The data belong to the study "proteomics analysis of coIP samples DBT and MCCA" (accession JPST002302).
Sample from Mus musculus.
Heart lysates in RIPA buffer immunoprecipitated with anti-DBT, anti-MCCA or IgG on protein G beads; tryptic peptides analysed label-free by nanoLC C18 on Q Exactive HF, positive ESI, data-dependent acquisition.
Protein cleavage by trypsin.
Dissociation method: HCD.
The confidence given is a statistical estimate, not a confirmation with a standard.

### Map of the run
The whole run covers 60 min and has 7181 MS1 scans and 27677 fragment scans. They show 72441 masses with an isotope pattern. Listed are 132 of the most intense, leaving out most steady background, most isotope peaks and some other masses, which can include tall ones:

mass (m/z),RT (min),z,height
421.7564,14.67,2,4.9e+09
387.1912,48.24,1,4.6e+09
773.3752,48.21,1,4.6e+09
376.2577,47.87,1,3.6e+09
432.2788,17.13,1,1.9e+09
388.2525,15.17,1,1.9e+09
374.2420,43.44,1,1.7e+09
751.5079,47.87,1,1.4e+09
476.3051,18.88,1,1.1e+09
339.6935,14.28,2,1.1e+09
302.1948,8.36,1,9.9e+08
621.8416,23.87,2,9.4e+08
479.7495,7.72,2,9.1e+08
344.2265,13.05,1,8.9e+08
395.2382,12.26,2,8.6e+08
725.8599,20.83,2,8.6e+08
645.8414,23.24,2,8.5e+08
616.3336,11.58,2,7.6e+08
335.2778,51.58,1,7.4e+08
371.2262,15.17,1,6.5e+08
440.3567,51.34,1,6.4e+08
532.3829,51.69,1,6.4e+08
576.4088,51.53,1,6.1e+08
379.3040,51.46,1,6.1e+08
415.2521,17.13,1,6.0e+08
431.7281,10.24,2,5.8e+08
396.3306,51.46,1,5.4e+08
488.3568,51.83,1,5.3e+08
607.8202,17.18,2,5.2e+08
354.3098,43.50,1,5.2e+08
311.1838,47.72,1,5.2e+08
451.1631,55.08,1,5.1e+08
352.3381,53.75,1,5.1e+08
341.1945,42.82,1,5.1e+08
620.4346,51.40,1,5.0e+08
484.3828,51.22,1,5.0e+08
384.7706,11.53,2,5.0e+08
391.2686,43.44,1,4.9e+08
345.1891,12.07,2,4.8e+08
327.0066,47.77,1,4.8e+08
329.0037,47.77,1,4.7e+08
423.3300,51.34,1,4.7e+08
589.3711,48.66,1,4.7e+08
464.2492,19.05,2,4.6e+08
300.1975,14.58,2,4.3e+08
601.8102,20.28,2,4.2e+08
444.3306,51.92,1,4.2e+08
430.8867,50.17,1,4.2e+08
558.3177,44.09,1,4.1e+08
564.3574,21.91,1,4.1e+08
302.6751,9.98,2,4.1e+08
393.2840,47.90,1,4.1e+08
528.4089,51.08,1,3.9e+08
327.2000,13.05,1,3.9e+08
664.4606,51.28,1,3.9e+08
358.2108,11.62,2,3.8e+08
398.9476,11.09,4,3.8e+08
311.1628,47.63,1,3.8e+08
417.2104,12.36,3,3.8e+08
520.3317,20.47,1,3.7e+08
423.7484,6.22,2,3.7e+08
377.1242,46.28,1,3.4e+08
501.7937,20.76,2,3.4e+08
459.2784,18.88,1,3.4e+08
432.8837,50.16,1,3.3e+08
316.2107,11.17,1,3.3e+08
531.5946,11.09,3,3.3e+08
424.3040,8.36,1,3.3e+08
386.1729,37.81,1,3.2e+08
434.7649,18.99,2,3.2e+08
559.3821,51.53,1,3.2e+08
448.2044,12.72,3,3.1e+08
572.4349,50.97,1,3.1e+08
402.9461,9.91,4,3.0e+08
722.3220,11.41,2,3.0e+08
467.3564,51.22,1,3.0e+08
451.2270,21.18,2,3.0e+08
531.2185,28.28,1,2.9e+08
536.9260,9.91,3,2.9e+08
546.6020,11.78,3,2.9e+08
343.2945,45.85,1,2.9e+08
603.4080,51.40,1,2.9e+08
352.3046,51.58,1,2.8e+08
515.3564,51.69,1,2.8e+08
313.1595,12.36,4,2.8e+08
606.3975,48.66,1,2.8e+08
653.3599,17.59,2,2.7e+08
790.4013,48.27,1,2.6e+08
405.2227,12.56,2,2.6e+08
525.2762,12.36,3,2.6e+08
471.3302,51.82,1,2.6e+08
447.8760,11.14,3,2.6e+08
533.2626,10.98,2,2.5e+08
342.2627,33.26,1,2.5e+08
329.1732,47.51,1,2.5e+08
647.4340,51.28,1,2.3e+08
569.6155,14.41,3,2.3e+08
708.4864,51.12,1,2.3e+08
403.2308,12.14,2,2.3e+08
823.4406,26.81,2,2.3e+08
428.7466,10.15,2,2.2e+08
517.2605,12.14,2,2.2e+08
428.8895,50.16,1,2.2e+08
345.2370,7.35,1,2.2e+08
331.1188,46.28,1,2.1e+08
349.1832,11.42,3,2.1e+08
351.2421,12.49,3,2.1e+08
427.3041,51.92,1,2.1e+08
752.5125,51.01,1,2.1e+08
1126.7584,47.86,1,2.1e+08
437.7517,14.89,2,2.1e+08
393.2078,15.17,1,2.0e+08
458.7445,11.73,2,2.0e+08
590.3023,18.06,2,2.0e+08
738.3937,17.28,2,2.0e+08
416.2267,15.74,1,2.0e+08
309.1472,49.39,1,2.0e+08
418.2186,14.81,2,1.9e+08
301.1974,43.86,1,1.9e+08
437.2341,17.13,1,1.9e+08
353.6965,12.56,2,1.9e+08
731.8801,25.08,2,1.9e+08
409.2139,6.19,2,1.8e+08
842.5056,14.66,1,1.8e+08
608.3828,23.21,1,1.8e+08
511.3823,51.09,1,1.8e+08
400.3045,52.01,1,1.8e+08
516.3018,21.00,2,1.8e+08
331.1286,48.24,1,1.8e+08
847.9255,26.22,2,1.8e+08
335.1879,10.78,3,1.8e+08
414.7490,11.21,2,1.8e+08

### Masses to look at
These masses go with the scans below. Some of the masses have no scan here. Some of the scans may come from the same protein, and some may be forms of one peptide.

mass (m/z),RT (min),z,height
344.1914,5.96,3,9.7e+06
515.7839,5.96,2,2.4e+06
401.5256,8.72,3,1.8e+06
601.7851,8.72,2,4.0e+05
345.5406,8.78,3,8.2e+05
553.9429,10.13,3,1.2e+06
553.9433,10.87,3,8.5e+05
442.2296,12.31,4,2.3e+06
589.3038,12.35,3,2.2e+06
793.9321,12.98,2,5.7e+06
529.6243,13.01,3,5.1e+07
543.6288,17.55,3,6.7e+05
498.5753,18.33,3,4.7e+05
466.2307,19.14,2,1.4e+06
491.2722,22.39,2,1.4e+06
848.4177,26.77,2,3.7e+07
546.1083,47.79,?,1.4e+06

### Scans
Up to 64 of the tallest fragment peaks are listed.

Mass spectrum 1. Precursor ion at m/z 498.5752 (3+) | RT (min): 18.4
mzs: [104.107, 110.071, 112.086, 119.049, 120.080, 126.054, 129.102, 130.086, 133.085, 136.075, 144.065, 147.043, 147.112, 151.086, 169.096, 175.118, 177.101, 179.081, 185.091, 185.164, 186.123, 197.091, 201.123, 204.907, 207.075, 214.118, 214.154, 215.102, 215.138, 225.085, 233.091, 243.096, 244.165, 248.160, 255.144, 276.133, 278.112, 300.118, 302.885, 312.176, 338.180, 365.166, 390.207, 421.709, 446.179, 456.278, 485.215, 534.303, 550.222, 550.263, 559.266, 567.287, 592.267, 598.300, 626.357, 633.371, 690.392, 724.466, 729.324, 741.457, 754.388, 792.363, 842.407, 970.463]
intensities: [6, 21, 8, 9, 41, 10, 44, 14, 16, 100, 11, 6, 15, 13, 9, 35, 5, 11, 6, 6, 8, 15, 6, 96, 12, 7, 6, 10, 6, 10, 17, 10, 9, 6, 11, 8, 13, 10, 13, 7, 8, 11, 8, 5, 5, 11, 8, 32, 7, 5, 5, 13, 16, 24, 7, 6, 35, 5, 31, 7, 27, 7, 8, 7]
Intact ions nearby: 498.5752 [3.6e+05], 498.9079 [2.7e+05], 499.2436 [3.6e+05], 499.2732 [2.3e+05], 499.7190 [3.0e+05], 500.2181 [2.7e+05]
Peak annotations: imm(Y) at 136.075 | imm(F) at 120.080 | y1 at 175.118 | y6 at 729.324 | imm(H) at 110.071 | y5 at 592.267 | b2 at 278.112 | y6(2+) at 365.166 | imm(R-NH3) at 112.086 | internal-IHS at 338.180 | y3 at 390.207 | y7 at 842.407 | y8 at 970.463 | y9(2+) at 559.266 | y9-H2O(2+) at 550.263 | y7(2+) at 421.709
Proposed sequence: YNVFQIHSDSQR
Estimated probability: 0.99
Source protein: SEC24 homolog D, COPII coat complex component (Sec24d, Q6NXL1)

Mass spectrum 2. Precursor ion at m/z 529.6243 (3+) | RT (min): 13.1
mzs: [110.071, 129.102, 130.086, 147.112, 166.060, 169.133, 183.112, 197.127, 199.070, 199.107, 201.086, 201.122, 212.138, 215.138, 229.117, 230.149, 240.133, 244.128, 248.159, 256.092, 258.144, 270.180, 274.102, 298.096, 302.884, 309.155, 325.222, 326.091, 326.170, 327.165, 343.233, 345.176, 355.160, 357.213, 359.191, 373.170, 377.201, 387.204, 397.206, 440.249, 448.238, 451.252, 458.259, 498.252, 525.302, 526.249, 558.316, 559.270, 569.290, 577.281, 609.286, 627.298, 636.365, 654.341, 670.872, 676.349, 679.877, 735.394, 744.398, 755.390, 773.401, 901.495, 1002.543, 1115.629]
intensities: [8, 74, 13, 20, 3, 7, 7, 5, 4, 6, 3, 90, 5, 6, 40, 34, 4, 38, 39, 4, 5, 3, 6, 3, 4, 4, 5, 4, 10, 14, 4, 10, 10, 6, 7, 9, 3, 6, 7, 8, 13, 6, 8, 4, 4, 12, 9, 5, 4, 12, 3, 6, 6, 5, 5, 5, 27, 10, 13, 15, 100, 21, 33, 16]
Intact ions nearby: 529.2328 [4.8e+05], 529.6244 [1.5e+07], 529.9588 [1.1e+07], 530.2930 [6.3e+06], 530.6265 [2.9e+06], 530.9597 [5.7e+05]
Peak annotations: y7 at 773.401 | a2 at 201.122 | y1-H2O at 129.102 | b2 at 229.117 | y2 at 248.159 | internal-SGV at 244.128 | y2-H2O at 230.149 | y9 at 1002.543 | y13(2+) at 679.877 | y8 at 901.495 | y1 at 147.112 | y10 at 1115.629 | y7-H2O at 755.390 | y1-NH3 at 130.086 | y4 at 448.238 | y14(2+) at 744.398 | internal-PVEAE at 526.249 | y5 at 577.281 | b4-H2O at 355.160 | a4 at 345.176 | y14-H2O(2+) at 735.394 | internal-PVE at 326.170 | y10(2+) at 558.316 | b4 at 373.170 | internal-PV-CO at 169.133 | y3-H2O at 359.191 | internal-PVEA at 397.206 | internal-PVEAET at 627.298 | internal-SGVL at 357.213 | internal-LT at 215.138 | y7(2+) at 387.204 | internal-ESG at 274.102 | y12(2+) at 636.365 | y8(2+) at 451.252 | internal-KPV at 325.222 | y6 at 676.349 | internal-PV at 197.127 | y13-H2O(2+) at 670.872 | y5-H2O at 559.270 | internal-ESG-H2O at 256.092 | internal-LTK at 343.233 | y3 at 377.201 | internal-EA at 201.086 | internal-GVL at 270.180
Proposed sequence: VESGVLTKPVEAETK
Estimated probability: 0.99

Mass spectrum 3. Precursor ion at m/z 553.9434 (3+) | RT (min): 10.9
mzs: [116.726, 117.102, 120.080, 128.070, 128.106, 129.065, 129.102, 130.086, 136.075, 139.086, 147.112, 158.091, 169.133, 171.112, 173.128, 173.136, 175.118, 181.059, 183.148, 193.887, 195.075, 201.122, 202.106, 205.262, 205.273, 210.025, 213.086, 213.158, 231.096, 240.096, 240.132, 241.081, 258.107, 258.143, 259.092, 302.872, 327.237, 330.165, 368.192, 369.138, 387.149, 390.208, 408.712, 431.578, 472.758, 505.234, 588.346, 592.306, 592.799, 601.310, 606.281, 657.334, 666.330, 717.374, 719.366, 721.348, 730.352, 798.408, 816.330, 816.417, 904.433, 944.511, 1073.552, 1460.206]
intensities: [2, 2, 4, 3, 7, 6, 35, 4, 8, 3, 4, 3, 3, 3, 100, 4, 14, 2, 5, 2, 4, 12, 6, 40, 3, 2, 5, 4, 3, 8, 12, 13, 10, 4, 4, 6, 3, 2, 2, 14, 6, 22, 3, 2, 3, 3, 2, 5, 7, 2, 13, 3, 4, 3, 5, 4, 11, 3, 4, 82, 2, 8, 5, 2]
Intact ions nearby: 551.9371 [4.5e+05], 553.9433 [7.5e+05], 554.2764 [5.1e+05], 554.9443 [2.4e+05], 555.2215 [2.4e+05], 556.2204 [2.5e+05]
Peak annotations: a2 at 173.128 | y7 at 816.417 | y3 at 390.208 | y1 at 175.118 | internal-EEQ-H2O at 369.138 | y5 at 606.281 | internal-EE-H2O at 241.081 | b2 at 201.122 | y12(2+) at 730.352 | internal-EQ at 258.107 | internal-EQ-H2O at 240.096 | y8 at 944.511 | y10-NH3(2+) at 592.799 | internal-EEQ at 387.149 | y9 at 1073.552 | y10-H2O(2+) at 592.306 | y6 at 719.366 | y12-H2O(2+) at 721.348 | internal-Q[Deamidated]K at 258.143 | internal-EE at 259.092 | y8(2+) at 472.758 | y4 at 505.234 | internal-EE-CO at 231.096 | y7-H2O at 798.408 | y7(2+) at 408.712 | y1-NH3 at 158.091 | b3 at 330.165 | y10(2+) at 601.310
Proposed sequence: SIEEQQ[Deamidated]KPLTDSQR
Estimated probability: 0.90
Lower-ranked matches: SIEEQ[Deamidated]QKPLTDSQR - 0.10
Same sequence; the site is what is uncertain.
Source protein: Protein argonaute-2 (Ago2, Q8CJG0)

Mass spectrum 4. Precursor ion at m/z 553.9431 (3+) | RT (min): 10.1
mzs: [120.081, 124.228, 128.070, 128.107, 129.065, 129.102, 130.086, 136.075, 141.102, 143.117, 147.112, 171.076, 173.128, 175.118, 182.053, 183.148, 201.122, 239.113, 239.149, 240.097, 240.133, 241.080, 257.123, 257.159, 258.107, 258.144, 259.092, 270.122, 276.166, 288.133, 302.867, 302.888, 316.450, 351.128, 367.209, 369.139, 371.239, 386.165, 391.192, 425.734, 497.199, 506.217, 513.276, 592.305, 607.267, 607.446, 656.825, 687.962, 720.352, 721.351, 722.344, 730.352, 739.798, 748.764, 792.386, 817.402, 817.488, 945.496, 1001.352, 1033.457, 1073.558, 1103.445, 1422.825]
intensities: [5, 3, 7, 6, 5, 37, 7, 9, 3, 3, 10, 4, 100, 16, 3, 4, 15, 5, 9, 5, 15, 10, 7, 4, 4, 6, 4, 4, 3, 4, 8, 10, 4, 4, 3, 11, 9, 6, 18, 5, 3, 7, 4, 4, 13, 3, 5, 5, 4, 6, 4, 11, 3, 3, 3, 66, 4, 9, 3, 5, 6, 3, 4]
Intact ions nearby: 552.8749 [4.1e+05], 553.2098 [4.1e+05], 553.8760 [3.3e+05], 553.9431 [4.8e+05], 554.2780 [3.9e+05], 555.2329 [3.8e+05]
The same precursor as scan 3. A modification may sit on another residue here, which would move the fragments between the two sites. Shared peaks include that scan's b2, y1, y9 and y12(2+).
Peak annotations: a2 at 173.128 | y7 at 817.402 | y3 at 391.192 | y1 at 175.118 | b2 at 201.122 | y5 at 607.267 | y12(2+) at 730.352 | internal-EE-H2O at 241.080 | y8 at 945.496 | internal-QQ at 257.123 | y4 at 506.217 | internal-EQQ at 386.165 | y9 at 1073.558 | y12-H2O(2+) at 721.351 | y11-H2O(2+) at 656.825 | internal-EQ-H2O at 240.097 | internal-EQ at 258.107 | y10-H2O(2+) at 592.305 | internal-EE at 259.092 | internal-QK at 257.159 | y6 at 720.352
Proposed sequence: SIEEQQKPLTDSQ[Deamidated]R
Estimated probability: 0.98
Source protein: Protein argonaute-2 (Ago2, Q8CJG0)

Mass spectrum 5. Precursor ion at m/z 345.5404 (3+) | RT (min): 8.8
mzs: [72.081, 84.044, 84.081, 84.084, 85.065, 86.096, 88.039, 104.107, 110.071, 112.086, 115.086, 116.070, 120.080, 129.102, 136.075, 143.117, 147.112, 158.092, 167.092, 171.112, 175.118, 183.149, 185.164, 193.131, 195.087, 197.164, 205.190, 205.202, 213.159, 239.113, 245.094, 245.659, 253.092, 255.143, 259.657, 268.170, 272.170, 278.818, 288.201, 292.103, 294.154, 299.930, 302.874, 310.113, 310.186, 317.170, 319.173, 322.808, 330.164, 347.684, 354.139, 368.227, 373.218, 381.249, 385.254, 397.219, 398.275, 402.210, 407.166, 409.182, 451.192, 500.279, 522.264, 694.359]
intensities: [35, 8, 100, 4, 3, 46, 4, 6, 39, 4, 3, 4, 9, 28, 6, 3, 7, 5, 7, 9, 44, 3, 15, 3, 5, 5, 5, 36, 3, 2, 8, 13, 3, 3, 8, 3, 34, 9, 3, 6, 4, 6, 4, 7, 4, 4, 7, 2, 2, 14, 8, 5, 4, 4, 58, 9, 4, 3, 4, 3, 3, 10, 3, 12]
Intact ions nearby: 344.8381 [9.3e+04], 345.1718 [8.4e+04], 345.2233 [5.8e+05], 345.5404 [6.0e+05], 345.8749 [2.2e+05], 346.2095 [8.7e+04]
Peak annotations: imm(K-NH3) at 84.081 | y3 at 385.254 | imm(L/I) at 86.096 | y1 at 175.118 | imm(H) at 110.071 | imm(V) at 72.081 | internal-LV-CO at 185.164 | y6(2+) at 347.684 | y6 at 694.359 | y4 at 500.279 | y7(2+) at 397.219 | b5-NH3(2+) at 259.657 | internal-GH-CO at 167.092 | y5(2+) at 319.173 | internal-GHD at 310.113 | internal-GH at 195.087 | y1-NH3 at 158.092 | y3-NH3 at 368.227 | b6-NH3(2+) at 317.170 | imm(R-NH3) at 112.086 | internal-GHDP at 407.166 | imm(D) at 88.039 | b4-NH3 at 381.249 | internal-VGH at 294.154 | b4 at 398.275 | y2 at 288.201 | y3(2+) at 193.131 | internal-HD at 253.092 | internal-VGHD at 409.182 | b5(2+) at 268.170 | internal-LV at 213.159
Proposed sequence: KLVGHDPLR
Estimated probability: 0.99
Source protein: Small ribosomal subunit protein mS39 (Ptcd3, Q14C51)

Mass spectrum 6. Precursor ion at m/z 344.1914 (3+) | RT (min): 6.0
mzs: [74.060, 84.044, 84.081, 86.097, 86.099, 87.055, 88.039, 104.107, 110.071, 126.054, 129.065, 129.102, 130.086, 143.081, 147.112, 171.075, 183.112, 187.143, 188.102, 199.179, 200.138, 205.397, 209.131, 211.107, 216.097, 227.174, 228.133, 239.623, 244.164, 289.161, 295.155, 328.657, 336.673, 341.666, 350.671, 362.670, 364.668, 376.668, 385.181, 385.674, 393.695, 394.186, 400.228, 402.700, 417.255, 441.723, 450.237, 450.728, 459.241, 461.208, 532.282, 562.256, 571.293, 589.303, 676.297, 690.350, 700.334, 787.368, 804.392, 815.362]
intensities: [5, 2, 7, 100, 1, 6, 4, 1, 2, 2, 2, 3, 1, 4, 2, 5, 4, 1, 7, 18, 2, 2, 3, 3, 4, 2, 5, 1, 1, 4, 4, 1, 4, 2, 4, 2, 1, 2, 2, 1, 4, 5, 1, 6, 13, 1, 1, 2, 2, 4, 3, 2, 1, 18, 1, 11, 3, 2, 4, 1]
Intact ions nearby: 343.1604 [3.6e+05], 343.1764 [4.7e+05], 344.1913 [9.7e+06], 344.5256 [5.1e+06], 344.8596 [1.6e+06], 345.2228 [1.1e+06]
Peak annotations: imm(L/I) at 86.097 | y5 at 589.303 | a2 at 199.179 | y3 at 417.255 | y6 at 690.350 | imm(K-NH3) at 84.081 | internal-NT-CO at 188.102 | y7(2+) at 402.700 | imm(N) at 87.055 | y7-NH3(2+) at 394.186 | internal-LN at 228.133 | y1(2+) at 74.060 | internal-NT at 216.097 | y7-H2O(2+) at 393.695 | y6-H2O(2+) at 336.673 | imm(D) at 88.039 | y7 at 804.392 | y5(2+) at 295.155 | y3(2+) at 209.131 | y4 at 532.282 | y1-H2O at 129.102 | b2 at 227.174 | y8(2+) at 459.241 | y1 at 147.112 | y7-NH3 at 787.368 | y8-NH3(2+) at 450.728 | internal-LN-CO at 200.138 | y1-NH3 at 130.086 | y3-NH3 at 400.228 | y8-H2O(2+) at 450.237 | y5-H2O at 571.293
Proposed sequence: LLNTGDNRK
Estimated probability: 0.99
Source protein: Small ribosomal subunit protein mS39 (Ptcd3, Q14C51)

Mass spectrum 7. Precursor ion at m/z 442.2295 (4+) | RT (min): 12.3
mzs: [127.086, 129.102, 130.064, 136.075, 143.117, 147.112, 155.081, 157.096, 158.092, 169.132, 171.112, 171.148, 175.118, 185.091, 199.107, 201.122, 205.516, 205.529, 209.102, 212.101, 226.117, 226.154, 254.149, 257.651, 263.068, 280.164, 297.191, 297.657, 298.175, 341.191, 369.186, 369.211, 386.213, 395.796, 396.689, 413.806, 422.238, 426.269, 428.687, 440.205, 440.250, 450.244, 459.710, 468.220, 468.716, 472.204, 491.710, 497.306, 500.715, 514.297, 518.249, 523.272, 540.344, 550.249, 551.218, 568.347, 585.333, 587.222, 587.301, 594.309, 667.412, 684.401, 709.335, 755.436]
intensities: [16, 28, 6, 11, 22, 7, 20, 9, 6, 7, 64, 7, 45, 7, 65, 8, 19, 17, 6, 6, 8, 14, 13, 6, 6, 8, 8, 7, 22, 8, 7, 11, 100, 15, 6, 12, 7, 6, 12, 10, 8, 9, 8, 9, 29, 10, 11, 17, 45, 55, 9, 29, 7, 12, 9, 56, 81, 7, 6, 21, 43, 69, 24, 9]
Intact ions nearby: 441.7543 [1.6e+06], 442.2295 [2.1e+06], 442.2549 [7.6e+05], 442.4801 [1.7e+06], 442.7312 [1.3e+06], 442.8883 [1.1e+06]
Peak annotations: y3 at 386.213 | b6 at 568.347 | y1 at 175.118 | y9(2+) at 500.715 | b7 at 667.412 | y4 at 523.272 | y9-CH4SO(2+) at 468.716 | y6 at 709.335 | internal-PSI at 298.175 | y5 at 594.309 | b5 at 497.306 | b2 at 226.154 | y10(2+) at 550.249 | y7(2+) at 428.687 | internal-PSIA at 369.211 | y9-H2O(2+) at 491.710 | y8(2+) at 472.204 | y8-CH4SO(2+) at 440.205 | b3(2+) at 157.096 | y10-CH4SO(2+) at 518.249 | internal-PSIAA at 440.250 | internal-PSI-H2O at 280.164 | y3-NH3 at 369.186 | y5(2+) at 297.657 | a6 at 540.344 | y1-NH3 at 158.092 | b4 at 426.269 | y7-CH4SO(2+) at 396.689
Proposed sequence: KPSIAAVVGSM[Oxidation]DAHPNR
Estimated probability: 0.99
Source protein: Protein argonaute-2 (Ago2, Q8CJG0)

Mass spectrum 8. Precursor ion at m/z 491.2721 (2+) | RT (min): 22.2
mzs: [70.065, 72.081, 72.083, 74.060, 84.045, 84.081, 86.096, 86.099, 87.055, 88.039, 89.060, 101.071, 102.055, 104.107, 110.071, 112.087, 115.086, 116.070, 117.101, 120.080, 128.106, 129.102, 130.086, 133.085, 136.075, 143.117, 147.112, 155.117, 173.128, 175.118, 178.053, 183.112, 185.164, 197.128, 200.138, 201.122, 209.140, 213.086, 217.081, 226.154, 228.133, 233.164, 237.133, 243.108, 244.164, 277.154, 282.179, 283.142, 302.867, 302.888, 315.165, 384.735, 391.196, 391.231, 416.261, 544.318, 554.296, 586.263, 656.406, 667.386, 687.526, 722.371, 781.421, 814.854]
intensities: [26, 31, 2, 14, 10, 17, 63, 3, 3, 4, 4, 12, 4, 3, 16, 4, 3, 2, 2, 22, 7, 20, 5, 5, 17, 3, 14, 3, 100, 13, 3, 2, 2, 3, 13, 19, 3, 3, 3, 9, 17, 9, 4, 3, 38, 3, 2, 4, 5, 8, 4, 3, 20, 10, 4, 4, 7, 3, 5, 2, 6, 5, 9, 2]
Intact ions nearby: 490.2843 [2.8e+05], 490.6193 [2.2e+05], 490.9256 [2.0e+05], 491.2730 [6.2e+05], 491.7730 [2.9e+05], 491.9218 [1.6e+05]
Peak annotations: a2 at 173.128 | imm(L/I) at 86.096 | y2 at 244.164 | imm(V) at 72.081 | imm(P) at 70.065 | imm(F) at 120.080 | y1-H2O at 129.102 | internal-NIY at 391.196 | b2 at 201.122 | internal-NI at 228.133 | imm(K-NH3) at 84.081 | imm(Y) at 136.075 | a1 at 74.060 | y1 at 147.112 | internal-NI-CO at 200.138 | y3 at 391.231 | y6 at 781.421 | y2-H2O at 226.154 | y4 at 554.296 | y1-NH3 at 130.086 | b3 at 315.165 | imm(N) at 87.055 | internal-IY at 277.154 | b2-H2O at 183.112
Proposed sequence: TVNIYFPK
Estimated probability: 0.99
Source protein: Phospholipase A-2-activating protein (Plaa, P27612)

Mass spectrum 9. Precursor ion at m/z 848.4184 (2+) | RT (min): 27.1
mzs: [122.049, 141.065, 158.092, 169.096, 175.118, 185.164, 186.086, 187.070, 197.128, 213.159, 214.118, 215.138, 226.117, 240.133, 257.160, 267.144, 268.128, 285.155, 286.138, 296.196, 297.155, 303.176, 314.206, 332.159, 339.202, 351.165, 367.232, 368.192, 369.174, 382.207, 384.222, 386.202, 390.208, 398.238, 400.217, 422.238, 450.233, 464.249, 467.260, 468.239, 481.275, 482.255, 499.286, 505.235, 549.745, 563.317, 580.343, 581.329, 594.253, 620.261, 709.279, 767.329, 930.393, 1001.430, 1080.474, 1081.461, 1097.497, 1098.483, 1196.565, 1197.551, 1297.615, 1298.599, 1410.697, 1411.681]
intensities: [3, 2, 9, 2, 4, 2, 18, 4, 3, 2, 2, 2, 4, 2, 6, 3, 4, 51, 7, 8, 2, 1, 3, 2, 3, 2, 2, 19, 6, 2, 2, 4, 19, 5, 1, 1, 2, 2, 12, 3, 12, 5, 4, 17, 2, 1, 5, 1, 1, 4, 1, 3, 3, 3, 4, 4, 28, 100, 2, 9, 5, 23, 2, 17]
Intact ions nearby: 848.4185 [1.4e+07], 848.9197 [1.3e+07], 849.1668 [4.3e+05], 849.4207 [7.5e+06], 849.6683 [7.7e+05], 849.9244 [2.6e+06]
Peak annotations: none made
Proposed sequence: no reliable match

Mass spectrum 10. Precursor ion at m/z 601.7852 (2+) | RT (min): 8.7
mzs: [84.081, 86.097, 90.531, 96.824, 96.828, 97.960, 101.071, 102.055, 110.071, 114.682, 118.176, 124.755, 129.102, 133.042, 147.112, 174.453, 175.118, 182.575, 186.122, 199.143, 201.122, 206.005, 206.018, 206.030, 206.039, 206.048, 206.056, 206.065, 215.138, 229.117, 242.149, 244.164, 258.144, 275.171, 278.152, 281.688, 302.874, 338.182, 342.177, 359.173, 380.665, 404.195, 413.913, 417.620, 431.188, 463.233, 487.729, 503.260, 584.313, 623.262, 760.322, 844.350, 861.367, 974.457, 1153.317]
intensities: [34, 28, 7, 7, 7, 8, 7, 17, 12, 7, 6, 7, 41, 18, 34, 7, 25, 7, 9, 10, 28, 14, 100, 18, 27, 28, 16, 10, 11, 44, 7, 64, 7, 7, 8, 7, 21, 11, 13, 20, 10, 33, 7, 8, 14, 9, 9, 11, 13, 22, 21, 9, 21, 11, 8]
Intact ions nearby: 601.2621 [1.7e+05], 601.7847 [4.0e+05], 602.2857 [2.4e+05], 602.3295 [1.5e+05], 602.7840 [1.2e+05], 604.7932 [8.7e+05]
Peak annotations: b2 at 229.117 | y1-H2O at 129.102 | imm(K-NH3) at 84.081 | y1 at 147.112 | imm(L/I) at 86.097 | a2 at 201.122 | y5 at 623.262 | y6 at 760.322 | y7 at 861.367 | imm(C(cam)) at 133.042 | imm(E) at 102.055 | y7(2+) at 431.188 | imm(H) at 110.071 | y8 at 974.457 | y6(2+) at 380.665 | y8(2+) at 487.729 | y7-NH3 at 844.350 | y4 at 463.233 | y2 at 278.152 | imm(Q) at 101.071
Proposed sequence: VEITHC[Carbamidomethyl]GQMK
Estimated probability: 0.99
Source protein: Protein argonaute-2 (Ago2, Q8CJG0)

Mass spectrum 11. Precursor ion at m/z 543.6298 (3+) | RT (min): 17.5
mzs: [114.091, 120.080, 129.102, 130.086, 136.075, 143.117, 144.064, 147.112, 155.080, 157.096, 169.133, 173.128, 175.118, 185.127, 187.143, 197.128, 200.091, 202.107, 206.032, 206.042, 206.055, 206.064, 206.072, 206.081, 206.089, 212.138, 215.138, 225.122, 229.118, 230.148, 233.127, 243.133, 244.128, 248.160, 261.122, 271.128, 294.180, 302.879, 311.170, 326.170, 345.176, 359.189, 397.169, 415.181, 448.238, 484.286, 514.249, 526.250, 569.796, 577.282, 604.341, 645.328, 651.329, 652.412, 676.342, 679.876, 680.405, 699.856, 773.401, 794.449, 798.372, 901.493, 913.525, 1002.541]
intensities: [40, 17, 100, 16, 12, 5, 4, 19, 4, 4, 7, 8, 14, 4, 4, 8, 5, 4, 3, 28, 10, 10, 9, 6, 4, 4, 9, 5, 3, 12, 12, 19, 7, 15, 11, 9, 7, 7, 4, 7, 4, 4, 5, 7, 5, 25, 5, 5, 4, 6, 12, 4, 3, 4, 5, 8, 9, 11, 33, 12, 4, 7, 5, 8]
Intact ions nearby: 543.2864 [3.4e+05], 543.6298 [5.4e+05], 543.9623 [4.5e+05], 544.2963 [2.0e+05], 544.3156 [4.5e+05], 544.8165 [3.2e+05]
Relative to scan 2, this peptide measures about 42.02 Da heavier. Recurring here: that scan's y2, y4, y5, y6, y7, y8, y9 and y13(2+). Moved by the same mass: scan 2's b2 to 271.128, b4 to 415.181.
Peak annotations: y1-H2O at 129.102 | a1 at 114.091 | y7 at 773.401 | y1 at 147.112 | a2 at 243.133 | y1-NH3 at 130.086 | y2 at 248.160 | y2-H2O at 230.148 | b2 at 271.128 | y9 at 1002.541 | y13(2+) at 679.876 | internal-PVE at 326.170 | internal-SGV at 244.128 | y8 at 901.493 | b4 at 415.181 | y5 at 577.282 | y4 at 448.238 | internal-PVEAE at 526.250 | b4-H2O at 397.169 | y6 at 676.342 | b5 at 514.249 | y3-H2O at 359.189
Proposed sequence: [Acetyl]-VESGVLTKPVEAETK
Estimated probability: 0.90

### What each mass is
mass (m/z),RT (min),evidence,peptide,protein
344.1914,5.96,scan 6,LLNTGDNRK,Ptcd3
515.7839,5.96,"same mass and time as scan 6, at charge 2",LLNTGDNRK,Ptcd3
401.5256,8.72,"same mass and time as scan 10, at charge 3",VEITHC[Carbamidomethyl]GQMK,Ago2
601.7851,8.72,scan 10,VEITHC[Carbamidomethyl]GQMK,Ago2
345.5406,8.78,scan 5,KLVGHDPLR,Ptcd3
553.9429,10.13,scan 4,SIEEQQKPLTDSQ[Deamidated]R,Ago2
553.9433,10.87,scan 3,SIEEQQ[Deamidated]KPLTDSQR (site uncertain),Ago2
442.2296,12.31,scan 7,KPSIAAVVGSM[Oxidation]DAHPNR,Ago2
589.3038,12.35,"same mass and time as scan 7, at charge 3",KPSIAAVVGSM[Oxidation]DAHPNR,Ago2
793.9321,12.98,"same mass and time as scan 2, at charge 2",VESGVLTKPVEAETK,-
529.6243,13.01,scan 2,VESGVLTKPVEAETK,-
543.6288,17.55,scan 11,[Acetyl]-VESGVLTKPVEAETK,-
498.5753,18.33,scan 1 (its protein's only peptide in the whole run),YNVFQIHSDSQR,Sec24d (rests on one peptide)
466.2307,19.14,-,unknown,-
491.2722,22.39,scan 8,TVNIYFPK,Plaa
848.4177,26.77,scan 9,unknown,-
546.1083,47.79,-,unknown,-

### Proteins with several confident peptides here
- Scans 3, 4, 7 and 10: 3 peptides of Protein argonaute-2 (Ago2, Q8CJG0). These scans cover residues 243-256, 268-277 and 609-625 of its 860 residues.
- Scans 5 and 6: 2 peptides of Small ribosomal subunit protein mS39 (Ptcd3, Q14C51). These scans cover residues 438-454 of its 685 residues.